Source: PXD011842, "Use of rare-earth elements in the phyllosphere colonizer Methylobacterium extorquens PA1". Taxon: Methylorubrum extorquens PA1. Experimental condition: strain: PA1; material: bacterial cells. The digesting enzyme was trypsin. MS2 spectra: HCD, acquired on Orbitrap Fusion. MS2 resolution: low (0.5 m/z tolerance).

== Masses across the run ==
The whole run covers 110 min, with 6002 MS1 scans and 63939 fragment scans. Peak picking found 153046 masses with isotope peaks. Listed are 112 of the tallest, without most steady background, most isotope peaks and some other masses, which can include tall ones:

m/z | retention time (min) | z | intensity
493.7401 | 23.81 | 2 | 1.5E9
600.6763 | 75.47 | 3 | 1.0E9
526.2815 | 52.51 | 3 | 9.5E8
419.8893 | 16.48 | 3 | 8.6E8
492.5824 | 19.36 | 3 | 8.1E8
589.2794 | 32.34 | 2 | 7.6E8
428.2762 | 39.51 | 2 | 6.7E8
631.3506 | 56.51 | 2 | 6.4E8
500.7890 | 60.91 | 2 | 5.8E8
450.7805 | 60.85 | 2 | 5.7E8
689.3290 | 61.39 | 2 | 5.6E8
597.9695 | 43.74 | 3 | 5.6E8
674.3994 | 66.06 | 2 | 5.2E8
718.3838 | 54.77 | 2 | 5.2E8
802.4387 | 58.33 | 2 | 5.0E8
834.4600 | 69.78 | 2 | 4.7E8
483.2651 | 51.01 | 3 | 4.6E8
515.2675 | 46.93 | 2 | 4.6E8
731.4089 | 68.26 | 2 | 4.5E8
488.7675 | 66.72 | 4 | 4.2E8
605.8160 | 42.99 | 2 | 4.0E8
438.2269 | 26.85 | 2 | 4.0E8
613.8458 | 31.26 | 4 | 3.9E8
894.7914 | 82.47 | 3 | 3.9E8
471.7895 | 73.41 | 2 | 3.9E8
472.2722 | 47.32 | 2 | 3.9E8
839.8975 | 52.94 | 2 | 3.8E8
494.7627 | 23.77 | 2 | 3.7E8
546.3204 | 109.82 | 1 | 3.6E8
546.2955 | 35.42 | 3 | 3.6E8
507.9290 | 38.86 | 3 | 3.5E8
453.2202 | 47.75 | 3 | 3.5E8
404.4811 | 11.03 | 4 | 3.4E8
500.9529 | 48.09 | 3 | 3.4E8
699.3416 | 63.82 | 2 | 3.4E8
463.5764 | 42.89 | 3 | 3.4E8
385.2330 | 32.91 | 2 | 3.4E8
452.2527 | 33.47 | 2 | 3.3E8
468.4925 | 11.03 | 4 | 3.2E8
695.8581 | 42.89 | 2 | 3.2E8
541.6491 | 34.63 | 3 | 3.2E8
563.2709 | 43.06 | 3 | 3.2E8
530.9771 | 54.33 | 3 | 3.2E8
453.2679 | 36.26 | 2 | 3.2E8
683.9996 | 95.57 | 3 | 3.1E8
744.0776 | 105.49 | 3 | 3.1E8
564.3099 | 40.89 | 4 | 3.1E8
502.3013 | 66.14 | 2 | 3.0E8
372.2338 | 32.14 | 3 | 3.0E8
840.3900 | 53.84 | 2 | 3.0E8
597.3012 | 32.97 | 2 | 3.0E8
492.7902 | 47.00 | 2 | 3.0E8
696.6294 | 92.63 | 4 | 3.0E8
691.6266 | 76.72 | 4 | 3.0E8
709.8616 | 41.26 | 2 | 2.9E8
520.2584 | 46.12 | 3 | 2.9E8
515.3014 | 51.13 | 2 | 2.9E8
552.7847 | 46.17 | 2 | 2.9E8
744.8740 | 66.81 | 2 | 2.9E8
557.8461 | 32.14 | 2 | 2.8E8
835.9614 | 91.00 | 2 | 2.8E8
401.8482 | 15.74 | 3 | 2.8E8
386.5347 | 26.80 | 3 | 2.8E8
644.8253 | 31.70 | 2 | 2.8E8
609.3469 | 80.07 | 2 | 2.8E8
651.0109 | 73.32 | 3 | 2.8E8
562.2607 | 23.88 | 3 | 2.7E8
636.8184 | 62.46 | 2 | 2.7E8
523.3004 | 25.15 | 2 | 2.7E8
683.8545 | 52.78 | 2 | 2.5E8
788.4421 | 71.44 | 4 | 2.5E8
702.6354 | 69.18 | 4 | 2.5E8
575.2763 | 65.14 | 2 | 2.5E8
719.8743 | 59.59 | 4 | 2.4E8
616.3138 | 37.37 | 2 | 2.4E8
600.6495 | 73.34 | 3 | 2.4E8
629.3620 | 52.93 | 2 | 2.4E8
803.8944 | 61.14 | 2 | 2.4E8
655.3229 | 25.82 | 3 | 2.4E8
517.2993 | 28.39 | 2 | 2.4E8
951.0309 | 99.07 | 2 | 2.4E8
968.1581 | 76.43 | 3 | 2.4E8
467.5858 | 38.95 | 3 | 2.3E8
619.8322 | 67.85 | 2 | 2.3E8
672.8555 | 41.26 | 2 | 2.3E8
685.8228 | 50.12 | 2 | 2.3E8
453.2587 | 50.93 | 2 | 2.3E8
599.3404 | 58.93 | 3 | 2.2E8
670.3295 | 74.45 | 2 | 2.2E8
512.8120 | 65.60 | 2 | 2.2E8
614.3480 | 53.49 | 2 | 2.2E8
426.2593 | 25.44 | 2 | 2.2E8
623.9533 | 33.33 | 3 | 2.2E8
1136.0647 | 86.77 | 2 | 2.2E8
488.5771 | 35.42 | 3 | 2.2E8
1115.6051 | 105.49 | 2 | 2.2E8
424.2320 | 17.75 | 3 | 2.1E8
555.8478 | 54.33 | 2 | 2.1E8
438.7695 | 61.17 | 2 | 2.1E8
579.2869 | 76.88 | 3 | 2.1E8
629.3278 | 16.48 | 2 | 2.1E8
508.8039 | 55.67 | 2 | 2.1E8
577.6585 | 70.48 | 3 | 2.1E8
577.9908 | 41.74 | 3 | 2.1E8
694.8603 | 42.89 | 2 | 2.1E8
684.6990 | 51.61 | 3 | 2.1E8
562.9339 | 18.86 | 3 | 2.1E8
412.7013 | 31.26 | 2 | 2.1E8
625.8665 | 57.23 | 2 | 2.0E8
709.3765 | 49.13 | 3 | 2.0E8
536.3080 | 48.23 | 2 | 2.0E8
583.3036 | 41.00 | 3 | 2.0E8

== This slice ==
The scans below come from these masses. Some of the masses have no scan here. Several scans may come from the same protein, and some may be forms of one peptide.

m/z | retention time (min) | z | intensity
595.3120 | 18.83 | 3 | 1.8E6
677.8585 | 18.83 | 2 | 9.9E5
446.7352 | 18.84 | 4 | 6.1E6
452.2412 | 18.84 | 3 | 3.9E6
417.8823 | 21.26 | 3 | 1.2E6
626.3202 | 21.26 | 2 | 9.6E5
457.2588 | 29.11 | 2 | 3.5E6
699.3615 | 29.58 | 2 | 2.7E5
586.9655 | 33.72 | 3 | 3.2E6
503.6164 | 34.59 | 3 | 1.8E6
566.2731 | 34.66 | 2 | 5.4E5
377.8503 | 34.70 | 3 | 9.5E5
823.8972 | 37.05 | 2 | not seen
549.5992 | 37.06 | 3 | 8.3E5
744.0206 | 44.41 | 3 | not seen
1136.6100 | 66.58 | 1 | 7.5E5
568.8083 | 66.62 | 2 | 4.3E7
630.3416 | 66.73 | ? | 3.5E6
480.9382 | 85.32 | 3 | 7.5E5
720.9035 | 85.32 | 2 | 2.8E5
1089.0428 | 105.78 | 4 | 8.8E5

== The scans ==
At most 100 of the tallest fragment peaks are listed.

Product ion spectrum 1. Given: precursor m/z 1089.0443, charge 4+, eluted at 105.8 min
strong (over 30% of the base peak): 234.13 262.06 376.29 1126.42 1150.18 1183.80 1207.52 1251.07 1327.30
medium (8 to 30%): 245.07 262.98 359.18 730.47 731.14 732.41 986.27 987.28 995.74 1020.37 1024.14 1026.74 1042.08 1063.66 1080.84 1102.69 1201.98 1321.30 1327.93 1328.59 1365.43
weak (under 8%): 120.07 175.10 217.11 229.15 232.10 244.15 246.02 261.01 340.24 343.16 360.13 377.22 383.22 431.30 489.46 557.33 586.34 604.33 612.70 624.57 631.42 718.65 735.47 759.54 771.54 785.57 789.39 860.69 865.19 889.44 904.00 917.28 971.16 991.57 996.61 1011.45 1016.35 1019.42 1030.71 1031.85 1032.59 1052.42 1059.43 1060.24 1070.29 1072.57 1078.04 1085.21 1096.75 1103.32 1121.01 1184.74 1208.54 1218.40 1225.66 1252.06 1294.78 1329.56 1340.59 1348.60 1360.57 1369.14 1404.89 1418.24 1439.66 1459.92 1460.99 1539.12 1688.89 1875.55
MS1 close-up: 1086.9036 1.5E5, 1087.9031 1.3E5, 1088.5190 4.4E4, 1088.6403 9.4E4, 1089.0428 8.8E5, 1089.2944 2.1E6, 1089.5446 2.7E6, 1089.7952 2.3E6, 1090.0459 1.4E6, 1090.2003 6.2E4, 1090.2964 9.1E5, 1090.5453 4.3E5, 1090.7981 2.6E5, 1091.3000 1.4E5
Annotation: 120.07 is imm. F, 175.10 is y1, 232.10 is y2, 234.13 is a2, 244.15 is b2-H2O, 245.07 is b2-NH3, 262.06 is b2, 359.18 is b3-NH3, 360.13 is b3-NH3 M+1, 376.29 is b3, 377.22 is b3 M+1, 604.33 is b5, 730.47 is y13^2, 735.47 is b6, 759.54 is y7, 789.39 is b7-NH3, 860.69 is y8, 889.44 is b8-H2O, 986.27 is y18^2, 1020.37 is y28-H2O^3, 1078.04 is b20^2, 1102.69 is y30^3, 1251.07 is y35^3, 1360.57 is b13-H2O, 1459.92 is y13, 1460.99 is y13 M+1
Assignment: NFNPMMATAAEVTVAQVEHLVEPGEIDPDHIHTPGIFIGR
Certainty: 0.90
Other contenders: none
Source protein: Acetyl-CoA:acetoacetyl-CoA transferase, alpha subunit (atoD, A0A1S1NZ53, Methylorubrum extorquens)

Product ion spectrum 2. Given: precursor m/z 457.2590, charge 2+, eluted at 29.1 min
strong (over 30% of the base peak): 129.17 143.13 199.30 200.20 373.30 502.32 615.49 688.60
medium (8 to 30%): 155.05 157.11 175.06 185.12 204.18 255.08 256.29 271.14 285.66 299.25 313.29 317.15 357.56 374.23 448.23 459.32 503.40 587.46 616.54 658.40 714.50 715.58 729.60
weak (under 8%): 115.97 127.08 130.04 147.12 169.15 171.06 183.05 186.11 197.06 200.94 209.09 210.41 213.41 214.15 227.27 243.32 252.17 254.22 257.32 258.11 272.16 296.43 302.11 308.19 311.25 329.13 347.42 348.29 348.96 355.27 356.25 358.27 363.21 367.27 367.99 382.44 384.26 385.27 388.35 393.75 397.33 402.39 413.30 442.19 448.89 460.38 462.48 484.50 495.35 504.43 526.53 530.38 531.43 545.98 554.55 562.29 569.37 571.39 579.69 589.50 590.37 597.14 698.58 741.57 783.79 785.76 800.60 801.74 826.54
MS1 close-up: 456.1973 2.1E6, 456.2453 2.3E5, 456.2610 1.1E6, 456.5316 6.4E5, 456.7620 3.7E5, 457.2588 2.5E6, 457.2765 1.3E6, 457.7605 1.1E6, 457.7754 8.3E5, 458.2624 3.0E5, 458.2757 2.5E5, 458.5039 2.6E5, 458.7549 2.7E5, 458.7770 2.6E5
Annotation: 129.17 is b2, 157.11 is y1-H2O, 175.06 is y1, 200.20 is b3, 254.22 is y2-H2O, 299.25 is b4, 355.27 is y3-H2O, 356.25 is y3-NH3, 373.30 is y3, 374.23 is y3 M+1, 448.23 is precursor-H2O^2, 502.32 is y4, 503.40 is y4 M+1, 615.49 is y5, 616.54 is y5 M+1, 714.50 is y6, 715.58 is y6 M+1
Assignment: GAAVIETPR
Certainty: 0.99
Other contenders: none
Source protein: TIGR00282 family metallophosphoesterase (KEC54_13265, A0AAX3WLG8, Methylorubrum extorquens)

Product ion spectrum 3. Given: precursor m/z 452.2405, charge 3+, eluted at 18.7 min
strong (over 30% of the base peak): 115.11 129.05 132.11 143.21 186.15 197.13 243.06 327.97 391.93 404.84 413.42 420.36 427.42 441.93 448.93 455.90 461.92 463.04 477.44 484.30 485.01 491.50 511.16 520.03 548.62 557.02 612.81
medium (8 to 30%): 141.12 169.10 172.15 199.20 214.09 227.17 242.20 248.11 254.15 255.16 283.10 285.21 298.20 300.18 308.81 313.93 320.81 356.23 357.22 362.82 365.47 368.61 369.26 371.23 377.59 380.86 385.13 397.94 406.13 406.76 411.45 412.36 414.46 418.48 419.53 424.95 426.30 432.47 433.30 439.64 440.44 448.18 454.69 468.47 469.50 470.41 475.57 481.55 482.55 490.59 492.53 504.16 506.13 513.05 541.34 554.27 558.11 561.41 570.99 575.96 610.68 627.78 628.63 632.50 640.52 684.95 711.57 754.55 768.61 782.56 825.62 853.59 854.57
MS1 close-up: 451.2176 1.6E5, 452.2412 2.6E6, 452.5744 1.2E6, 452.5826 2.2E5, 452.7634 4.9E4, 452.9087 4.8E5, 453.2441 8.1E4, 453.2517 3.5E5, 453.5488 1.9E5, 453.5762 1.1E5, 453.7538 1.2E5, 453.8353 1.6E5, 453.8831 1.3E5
Annotation: 129.05 is a1, 132.11 is y1, 143.21 is b2^2, 285.21 is b2, 320.81 is b5^2, 327.97 is b10^3, 356.23 is y4-H2O or b6^2, 391.93 is b7^2, 427.42 is b8^2, 463.04 is b9^2, 484.30 is y6-H2O, 491.50 is b10^2, 511.16 is b4, 520.03 is b11^2, 548.62 is b12^2, 782.56 is b7, 853.59 is b8
Assignment: RKEPEAAAAGGGQI
Certainty: 0.99
Other contenders: none
Source protein: Acetyl-CoA:acetoacetyl-CoA transferase, alpha subunit (atoD, A0A1S1NZ53, Methylorubrum extorquens)

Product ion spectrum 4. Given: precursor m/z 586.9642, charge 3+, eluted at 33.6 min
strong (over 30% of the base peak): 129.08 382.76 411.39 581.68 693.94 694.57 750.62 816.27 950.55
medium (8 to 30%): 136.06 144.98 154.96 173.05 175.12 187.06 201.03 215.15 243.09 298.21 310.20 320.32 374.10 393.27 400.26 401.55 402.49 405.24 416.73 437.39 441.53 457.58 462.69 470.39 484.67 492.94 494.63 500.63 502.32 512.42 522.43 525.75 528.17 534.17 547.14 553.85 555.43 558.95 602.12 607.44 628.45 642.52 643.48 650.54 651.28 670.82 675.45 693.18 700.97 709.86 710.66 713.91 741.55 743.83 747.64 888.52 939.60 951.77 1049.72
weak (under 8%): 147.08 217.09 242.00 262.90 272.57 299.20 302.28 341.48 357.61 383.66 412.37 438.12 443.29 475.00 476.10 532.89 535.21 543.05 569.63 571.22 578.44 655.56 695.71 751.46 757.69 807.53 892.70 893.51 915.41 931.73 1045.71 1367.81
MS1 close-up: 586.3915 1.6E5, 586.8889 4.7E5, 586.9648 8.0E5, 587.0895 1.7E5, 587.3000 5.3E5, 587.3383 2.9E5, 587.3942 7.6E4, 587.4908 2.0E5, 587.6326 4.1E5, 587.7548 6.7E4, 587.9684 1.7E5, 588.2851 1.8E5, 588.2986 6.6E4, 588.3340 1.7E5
Annotation: 136.06 is imm. Y, 175.12 is y1, 243.09 is b2-NH3, 382.76 is y6^2, 393.27 is y3, 405.24 is b7^2 or y10^3, 443.29 is b4-NH3, 522.43 is y4, 525.75 is y9^2, 555.43 is b10^2, 650.54 is y5 or y11^2, 693.94 is y12^2, 750.62 is y13^2, 757.69 is b13^2, 816.27 is y14^2, 950.55 is y8, 1049.72 is y9
Assignment: KMISSYVGENKEFAR
Certainty: 0.99
Other contenders: none
Source protein: Acetyl-CoA:acetoacetyl-CoA transferase, alpha subunit (atoD, A0A1S1NZ53, Methylorubrum extorquens)

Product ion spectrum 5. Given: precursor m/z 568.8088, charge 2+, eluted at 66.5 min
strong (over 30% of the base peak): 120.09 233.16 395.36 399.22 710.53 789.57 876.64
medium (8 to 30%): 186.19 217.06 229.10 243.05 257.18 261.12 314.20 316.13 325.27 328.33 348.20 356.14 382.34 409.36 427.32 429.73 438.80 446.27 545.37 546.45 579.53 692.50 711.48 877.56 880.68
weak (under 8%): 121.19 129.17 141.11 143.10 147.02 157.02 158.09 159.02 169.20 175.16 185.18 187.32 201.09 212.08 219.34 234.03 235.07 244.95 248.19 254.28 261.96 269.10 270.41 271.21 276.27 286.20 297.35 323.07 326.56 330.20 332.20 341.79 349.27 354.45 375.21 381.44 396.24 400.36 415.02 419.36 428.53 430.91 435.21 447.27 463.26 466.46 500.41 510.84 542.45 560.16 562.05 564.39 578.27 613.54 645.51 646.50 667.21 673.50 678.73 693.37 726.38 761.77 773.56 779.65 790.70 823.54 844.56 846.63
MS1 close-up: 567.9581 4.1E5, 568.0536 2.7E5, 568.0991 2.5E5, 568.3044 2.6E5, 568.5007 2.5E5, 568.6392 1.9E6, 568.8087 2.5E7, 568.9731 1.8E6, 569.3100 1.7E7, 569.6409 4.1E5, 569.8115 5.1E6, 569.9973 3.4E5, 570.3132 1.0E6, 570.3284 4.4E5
Annotation: 120.09 is imm. F, 186.19 is b3, 248.19 is y2, 257.18 is b4, 286.20 is a5, 314.20 is b5, 395.36 is y3, 396.24 is y3 M+1, 409.36 is b6-H2O, 427.32 is b6, 542.45 is y4, 613.54 is y5, 692.50 is y6-H2O, 710.53 is y6, 711.48 is y6 M+1, 823.54 is y7, 880.68 is y8
Assignment: AGGAGIPAFFTK
Certainty: 0.99
Other contenders: none
Source protein: Acetyl-CoA:acetoacetyl-CoA transferase, alpha subunit (atoD, A0A1S1NZ53, Methylorubrum extorquens)

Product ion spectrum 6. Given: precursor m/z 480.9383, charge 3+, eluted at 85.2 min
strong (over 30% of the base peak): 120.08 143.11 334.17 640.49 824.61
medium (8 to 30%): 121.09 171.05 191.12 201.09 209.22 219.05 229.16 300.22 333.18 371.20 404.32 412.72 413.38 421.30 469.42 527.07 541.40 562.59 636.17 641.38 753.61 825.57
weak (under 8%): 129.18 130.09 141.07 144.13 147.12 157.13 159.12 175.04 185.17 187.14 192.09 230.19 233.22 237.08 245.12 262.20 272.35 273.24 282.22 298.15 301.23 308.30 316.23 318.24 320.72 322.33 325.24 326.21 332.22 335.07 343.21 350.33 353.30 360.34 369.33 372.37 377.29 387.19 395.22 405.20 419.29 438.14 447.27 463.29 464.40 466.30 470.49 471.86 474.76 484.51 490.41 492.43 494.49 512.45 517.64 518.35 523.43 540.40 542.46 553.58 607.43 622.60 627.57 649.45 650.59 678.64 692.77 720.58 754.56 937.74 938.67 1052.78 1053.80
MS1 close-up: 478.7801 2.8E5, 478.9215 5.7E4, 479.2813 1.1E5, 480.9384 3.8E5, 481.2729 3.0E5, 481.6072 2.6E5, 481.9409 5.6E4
Annotation: 120.08 is imm. F, 129.18 is y1-H2O, 143.11 is a2, 147.12 is y1, 159.12 is imm. W, 300.22 is b6-H2O^2 or b3-H2O, 316.23 is y2-NH3, 318.24 is b3, 333.18 is y2, 377.29 is y6^2, 404.32 is y3, 405.20 is y3 M+1, 412.72 is y7^2, 469.42 is y8^2, 527.07 is y9^2, 541.40 is y4, 542.46 is y4 M+1, 562.59 is y10^2, 636.17 is y11^2, 640.49 is y5, 641.38 is y5 M+1, 753.61 is y6, 754.56 is y6 M+1, 824.61 is y7, 825.57 is y7 M+1, 937.74 is y8, 938.67 is y8 M+1, 1052.78 is y9, 1053.80 is y9 M+1
Assignment: GLFADLAIVHAWK
Certainty: 0.99
Other contenders: none
Source protein: Acetyl-CoA:acetoacetyl-CoA transferase, alpha subunit (atoD, A0A1S1NZ53, Methylorubrum extorquens)

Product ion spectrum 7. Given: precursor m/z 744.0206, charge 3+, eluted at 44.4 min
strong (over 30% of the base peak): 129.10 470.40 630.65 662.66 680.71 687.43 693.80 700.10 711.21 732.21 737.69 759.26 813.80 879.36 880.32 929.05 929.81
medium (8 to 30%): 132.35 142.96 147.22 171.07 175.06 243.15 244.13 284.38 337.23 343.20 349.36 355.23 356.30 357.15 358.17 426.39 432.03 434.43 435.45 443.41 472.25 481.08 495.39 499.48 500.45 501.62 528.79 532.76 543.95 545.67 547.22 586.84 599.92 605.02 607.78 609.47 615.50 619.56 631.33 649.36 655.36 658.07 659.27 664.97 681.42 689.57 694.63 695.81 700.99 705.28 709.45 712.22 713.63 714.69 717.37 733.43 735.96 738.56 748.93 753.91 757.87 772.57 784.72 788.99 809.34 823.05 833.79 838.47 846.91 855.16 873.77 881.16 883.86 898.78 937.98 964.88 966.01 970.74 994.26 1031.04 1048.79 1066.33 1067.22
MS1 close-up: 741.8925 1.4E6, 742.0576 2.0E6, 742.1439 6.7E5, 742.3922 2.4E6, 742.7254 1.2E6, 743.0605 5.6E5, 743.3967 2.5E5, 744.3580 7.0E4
Annotation: 171.07 is b2, 175.06 is y1, 243.15 is b5^2, 357.15 is b4 or b7^2, 630.65 is b11^2, 681.42 is y11^2, 687.43 is y17^3, 711.21 is y18^3, 759.26 is y12^2, 966.01 is y16^2, 1066.33 is y18^2
Assignment: VAEGKEVREFDGESYVMER
Certainty: 0.99
Other contenders: none
Source protein: Acetyl-CoA:acetoacetyl-CoA transferase, alpha subunit (atoD, A0A1S1NZ53, Methylorubrum extorquens)

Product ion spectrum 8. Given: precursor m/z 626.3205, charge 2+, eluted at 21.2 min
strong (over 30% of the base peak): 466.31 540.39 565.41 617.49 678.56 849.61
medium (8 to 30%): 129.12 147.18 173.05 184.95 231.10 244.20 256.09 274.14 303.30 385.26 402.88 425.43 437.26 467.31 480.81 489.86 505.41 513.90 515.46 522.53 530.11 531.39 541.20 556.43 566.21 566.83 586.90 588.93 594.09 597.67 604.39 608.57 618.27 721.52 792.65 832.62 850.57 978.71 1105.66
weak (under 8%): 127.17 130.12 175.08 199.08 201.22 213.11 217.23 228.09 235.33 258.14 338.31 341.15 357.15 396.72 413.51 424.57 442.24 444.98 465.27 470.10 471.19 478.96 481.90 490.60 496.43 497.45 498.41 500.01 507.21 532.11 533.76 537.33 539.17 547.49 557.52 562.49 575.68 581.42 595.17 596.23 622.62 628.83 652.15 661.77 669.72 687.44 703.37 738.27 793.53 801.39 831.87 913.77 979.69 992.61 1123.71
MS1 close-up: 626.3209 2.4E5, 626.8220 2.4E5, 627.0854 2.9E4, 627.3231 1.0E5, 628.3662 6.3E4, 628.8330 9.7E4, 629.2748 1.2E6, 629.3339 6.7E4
Annotation: 129.12 is y1-H2O, 147.18 is y1, 173.05 is b2, 256.09 is b3-H2O, 274.14 is b3, 303.30 is y2, 385.26 is b4-H2O, 425.43 is y7^2, 442.24 is b5-H2O, 466.31 is y3, 467.31 is y3 M+1, 489.86 is y8^2, 540.39 is y9^2, 547.49 is y4-H2O, 565.41 is y4, 566.21 is y4 M+1, 617.49 is precursor-H2O^2, 678.56 is y5, 687.44 is b7, 792.65 is y6, 793.53 is y6 M+1, 849.61 is y7, 850.57 is y7 M+1, 978.71 is y8, 979.69 is y8 M+1, 1105.66 is b10
Assignment: GDTEGNLVYRK
Certainty: 0.99
Other contenders: none
Source protein: Acetyl-CoA:acetoacetyl-CoA transferase, alpha subunit (atoD, A0A1S1NZ53, Methylorubrum extorquens)

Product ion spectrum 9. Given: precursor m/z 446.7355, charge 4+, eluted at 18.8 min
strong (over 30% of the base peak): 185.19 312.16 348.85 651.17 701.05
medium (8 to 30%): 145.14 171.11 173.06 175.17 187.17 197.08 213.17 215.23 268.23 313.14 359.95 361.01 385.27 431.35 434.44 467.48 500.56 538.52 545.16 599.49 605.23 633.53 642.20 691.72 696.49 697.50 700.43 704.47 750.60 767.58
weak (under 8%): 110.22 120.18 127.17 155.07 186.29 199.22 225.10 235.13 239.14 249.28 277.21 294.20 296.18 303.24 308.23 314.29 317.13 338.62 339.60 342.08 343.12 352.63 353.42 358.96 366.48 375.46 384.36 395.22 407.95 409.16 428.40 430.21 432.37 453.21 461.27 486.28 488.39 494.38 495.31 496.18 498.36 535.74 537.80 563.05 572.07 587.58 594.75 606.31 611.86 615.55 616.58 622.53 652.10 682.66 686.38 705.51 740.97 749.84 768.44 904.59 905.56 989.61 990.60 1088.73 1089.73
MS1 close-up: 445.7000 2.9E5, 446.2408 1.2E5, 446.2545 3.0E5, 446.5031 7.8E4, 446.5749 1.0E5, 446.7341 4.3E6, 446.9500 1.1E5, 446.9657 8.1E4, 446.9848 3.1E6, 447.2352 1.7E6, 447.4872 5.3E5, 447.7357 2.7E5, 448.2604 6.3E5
Annotation: 110.22 is imm. H, 145.14 is a2, 155.07 is b2-H2O, 173.06 is b2, 175.17 is y1, 268.23 is b3-H2O, 312.16 is y2, 348.85 is y6^2, 385.27 is b4, 434.44 is y12^3, 467.48 is y13^3, 498.36 is y4, 500.56 is y14^3 or b10-H2O^2, 545.16 is b11^2, 599.49 is y5, 651.17 is y12^2, 696.49 is y6, 697.50 is y6 M+1, 700.43 is y13^2, 767.58 is y7, 768.44 is y7 M+1, 904.59 is y8, 905.56 is y8 M+1, 1088.73 is b11, 1089.73 is b11 M+1
Assignment: ATLVVGTHTHAPTADHR
Certainty: 0.99
Other contenders: none
Source protein: TIGR00282 family metallophosphoesterase (KEC54_13265, A0AAX3WLG8, Methylorubrum extorquens)

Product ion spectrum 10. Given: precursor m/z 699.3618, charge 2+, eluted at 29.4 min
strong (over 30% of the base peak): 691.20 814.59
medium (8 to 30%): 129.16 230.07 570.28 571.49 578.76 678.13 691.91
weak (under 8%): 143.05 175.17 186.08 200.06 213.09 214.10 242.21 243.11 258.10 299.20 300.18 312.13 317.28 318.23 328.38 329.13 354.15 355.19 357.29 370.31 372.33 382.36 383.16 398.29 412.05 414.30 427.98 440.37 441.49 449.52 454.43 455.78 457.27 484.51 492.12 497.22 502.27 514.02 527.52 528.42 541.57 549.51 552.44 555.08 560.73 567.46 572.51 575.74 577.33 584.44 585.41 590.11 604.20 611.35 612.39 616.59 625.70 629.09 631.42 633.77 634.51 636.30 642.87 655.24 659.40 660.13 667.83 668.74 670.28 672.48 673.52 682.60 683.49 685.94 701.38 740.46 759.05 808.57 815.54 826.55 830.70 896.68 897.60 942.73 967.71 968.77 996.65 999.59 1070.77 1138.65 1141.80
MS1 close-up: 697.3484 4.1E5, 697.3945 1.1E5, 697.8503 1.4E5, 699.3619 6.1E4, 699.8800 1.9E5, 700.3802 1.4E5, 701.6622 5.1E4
Annotation: 200.06 is b1, 299.20 is y3-H2O, 317.28 is y3, 457.27 is b3, 502.27 is y6, 570.28 is b12^2, 691.20 is precursor-NH3^2, 1138.65 is b12
Assignment: [Carbamyl]-RKEPEAAAAGGGQI
Certainty: 0.85
Other contenders: none
Source protein: Acetyl-CoA:acetoacetyl-CoA transferase, alpha subunit (atoD, A0A1S1NZ53, Methylorubrum extorquens)

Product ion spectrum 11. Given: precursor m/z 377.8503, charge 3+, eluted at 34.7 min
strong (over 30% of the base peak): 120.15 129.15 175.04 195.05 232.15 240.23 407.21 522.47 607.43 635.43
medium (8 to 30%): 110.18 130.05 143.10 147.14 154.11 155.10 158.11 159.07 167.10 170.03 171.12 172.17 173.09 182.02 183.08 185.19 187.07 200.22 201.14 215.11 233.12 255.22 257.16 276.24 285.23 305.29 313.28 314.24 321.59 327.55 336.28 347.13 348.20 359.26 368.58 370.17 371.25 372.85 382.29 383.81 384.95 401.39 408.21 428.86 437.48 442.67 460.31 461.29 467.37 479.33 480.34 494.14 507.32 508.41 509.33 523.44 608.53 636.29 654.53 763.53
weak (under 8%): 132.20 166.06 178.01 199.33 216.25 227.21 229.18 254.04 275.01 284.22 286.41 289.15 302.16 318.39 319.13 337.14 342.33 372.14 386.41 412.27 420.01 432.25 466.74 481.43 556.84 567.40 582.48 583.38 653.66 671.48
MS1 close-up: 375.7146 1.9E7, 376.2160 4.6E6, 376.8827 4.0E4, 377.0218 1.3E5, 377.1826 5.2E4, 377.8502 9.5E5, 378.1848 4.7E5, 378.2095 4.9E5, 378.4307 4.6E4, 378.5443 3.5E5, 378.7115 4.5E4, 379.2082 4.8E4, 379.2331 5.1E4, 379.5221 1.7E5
Annotation: 110.18 is imm. H, 120.15 is imm. F, 158.11 is y1-NH3, 175.04 is y1, 183.08 is b2-NH3, 215.11 is y2-NH3, 232.15 is y2, 347.13 is y3, 370.17 is b4-H2O, 372.85 is y6^2, 401.39 is y7^2, 460.31 is y4, 466.74 is y8^2, 479.33 is b9^2, 607.43 is y5
Assignment: QAMGHFLDGR
Certainty: 0.99
Other contenders: none
Source protein: TIGR00282 family metallophosphoesterase (KEC54_13265, A0AAX3WLG8, Methylorubrum extorquens)

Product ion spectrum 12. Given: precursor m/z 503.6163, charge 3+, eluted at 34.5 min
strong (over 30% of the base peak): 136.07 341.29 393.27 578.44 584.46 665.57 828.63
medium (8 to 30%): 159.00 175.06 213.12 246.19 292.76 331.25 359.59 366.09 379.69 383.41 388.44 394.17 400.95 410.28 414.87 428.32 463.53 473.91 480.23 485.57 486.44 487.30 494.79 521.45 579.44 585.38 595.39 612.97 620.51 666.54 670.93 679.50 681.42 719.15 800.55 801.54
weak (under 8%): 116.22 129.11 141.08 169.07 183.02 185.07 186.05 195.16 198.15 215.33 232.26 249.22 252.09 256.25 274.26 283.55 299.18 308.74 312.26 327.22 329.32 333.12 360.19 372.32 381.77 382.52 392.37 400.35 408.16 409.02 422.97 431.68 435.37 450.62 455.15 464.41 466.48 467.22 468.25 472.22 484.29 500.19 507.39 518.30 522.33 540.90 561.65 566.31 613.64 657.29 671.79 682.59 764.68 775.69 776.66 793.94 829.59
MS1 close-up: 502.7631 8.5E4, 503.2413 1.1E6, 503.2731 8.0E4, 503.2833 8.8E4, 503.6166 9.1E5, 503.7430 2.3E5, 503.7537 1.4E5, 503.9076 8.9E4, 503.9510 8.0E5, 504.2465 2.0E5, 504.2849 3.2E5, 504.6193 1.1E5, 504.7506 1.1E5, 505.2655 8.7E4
Annotation: 136.07 is imm. Y, 175.06 is y1, 232.26 is y2, 292.76 is y6^2, 329.32 is y3, 341.29 is y7^2, 383.41 is b3, 414.87 is b7^2, 463.53 is b8^2, 480.23 is b4 or y9^2, 584.46 is y6, 585.38 is y6 M+1, 665.57 is b6, 666.54 is b6 M+1, 681.42 is y7, 682.59 is y7 M+1, 828.63 is b7, 829.59 is b7 M+1
Assignment: LIRPANYPPGTPGR
Certainty: 0.99
Other contenders: none
Source protein: TIGR00282 family metallophosphoesterase (KEC54_13265, A0AAX3WLG8, Methylorubrum extorquens)

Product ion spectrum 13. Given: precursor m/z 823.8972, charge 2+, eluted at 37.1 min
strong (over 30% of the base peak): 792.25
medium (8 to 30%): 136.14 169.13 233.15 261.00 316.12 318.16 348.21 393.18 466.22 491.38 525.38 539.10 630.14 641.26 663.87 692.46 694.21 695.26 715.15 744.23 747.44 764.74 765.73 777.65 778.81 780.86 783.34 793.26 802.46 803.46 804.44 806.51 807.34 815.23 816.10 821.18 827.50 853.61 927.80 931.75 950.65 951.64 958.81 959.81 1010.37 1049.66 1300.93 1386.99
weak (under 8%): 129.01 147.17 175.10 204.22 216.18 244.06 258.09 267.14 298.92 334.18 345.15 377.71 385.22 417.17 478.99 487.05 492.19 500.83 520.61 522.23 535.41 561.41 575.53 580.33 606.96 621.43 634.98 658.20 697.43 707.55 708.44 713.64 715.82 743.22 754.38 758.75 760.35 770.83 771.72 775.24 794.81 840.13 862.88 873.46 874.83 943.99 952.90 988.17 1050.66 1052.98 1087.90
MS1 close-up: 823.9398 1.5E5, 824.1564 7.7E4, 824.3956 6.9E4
Relative to scan 4, this peptide measures about 112.09 Da lighter. Shared peaks include scan 4's y1, y3, y4, y8, y9, y9^2 and y12^2.
Annotation: 136.14 is imm. Y, 175.10 is y1, 233.15 is a2, 261.00 is b2, 348.21 is b3, 393.18 is y3, 417.17 is b4-H2O, 522.23 is y4, 525.38 is y9^2, 580.33 is b5-H2O, 606.96 is y10^2, 694.21 is y12^2, 697.43 is b6, 747.44 is y6-NH3, 754.38 is b7, 764.74 is y6, 815.23 is precursor-H2O^2, 950.65 is y8, 951.64 is y8 M+1, 1049.66 is y9, 1050.66 is y9 M+1, 1386.99 is y12
Assignment: M[Oxidation]ISSYVGENKEFAR
Certainty: 0.99
Other contenders: none
Source protein: Acetyl-CoA:acetoacetyl-CoA transferase, alpha subunit (atoD, A0A1S1NZ53, Methylorubrum extorquens)

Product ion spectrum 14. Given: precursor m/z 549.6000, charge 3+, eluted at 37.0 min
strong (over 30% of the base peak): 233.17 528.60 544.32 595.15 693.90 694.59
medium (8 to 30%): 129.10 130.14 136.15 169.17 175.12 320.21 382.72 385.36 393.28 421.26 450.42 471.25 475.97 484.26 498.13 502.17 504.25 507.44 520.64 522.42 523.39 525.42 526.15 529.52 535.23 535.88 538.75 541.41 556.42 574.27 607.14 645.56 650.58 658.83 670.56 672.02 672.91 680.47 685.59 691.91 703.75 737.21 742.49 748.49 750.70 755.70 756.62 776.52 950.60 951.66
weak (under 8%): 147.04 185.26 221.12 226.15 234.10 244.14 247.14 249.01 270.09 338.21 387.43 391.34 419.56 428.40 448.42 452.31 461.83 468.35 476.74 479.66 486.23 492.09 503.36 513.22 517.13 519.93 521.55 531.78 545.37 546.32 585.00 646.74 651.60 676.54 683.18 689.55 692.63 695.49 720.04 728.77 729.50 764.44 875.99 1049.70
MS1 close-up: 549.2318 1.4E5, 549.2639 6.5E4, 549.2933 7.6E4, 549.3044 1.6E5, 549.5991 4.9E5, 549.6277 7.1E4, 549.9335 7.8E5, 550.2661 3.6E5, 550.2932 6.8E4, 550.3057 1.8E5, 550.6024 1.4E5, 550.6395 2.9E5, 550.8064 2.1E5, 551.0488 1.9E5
Same neutral mass as scan 13, in a different charge state and at about the same time. Recurring here: that scan's y3, y4, y6, y8, y9, y9^2, y10^2 and y12^2.
Annotation: 136.15 is imm. Y, 175.12 is y1, 233.17 is a2, 320.21 is a3, 393.28 is y3, 475.97 is y8^2, 522.42 is y4, 525.42 is y9^2, 607.14 is y10^2, 650.58 is y5 or y11^2, 693.90 is y12^2, 737.21 is b13^2, 750.70 is y13^2, 764.44 is y6, 950.60 is y8, 951.66 is y8 M+1, 1049.70 is y9
Assignment: M[Oxidation]ISSYVGENKEFAR
Certainty: 0.99
Other contenders: none
Source protein: Acetyl-CoA:acetoacetyl-CoA transferase, alpha subunit (atoD, A0A1S1NZ53, Methylorubrum extorquens)

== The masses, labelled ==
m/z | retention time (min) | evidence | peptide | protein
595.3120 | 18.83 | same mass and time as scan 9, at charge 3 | ATLVVGTHTHAPTADHR | TIGR00282 family metallophosphoesterase (A0AAX3WLG8)
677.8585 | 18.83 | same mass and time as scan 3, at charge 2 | RKEPEAAAAGGGQI | atoD
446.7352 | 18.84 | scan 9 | ATLVVGTHTHAPTADHR | TIGR00282 family metallophosphoesterase (A0AAX3WLG8)
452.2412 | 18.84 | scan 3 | RKEPEAAAAGGGQI | atoD
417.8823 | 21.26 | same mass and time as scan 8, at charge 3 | GDTEGNLVYRK | atoD
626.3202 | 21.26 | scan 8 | GDTEGNLVYRK | atoD
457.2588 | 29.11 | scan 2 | GAAVIETPR | TIGR00282 family metallophosphoesterase (A0AAX3WLG8)
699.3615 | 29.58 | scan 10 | [Carbamyl]-RKEPEAAAAGGGQI | atoD
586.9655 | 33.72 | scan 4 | KMISSYVGENKEFAR | atoD
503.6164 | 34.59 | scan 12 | LIRPANYPPGTPGR | TIGR00282 family metallophosphoesterase (A0AAX3WLG8)
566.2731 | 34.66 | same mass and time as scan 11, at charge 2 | QAMGHFLDGR | TIGR00282 family metallophosphoesterase (A0AAX3WLG8)
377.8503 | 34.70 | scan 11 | QAMGHFLDGR | TIGR00282 family metallophosphoesterase (A0AAX3WLG8)
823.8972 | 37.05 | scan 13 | M[Oxidation]ISSYVGENKEFAR | atoD
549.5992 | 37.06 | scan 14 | M[Oxidation]ISSYVGENKEFAR | atoD
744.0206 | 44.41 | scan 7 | VAEGKEVREFDGESYVMER | atoD
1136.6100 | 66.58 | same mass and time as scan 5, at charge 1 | AGGAGIPAFFTK | atoD
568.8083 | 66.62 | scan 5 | AGGAGIPAFFTK | atoD
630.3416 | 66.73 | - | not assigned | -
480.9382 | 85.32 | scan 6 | GLFADLAIVHAWK | atoD
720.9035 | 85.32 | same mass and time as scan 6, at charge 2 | GLFADLAIVHAWK | atoD
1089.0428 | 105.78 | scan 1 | NFNPMMATAAEVTVAQVEHLVEPGEIDPDHIHTPGIFIGR | atoD

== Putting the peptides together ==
- Scans 1, 3, 4, 5, 6, 7, 8, 10, 13 and 14: 8 peptides of Acetyl-CoA:acetoacetyl-CoA transferase, alpha subunit (atoD, A0A1S1NZ53, Methylorubrum extorquens). These scans cover residues 73-87, 110-121, 128-170, 174-213 and 232-245 of its 245 residues.
- Scans 2, 9, 11 and 12: 4 peptides of TIGR00282 family metallophosphoesterase (KEC54_13265, A0AAX3WLG8, Methylorubrum extorquens). These scans cover residues 85-107 and 161-187 of its 273 residues.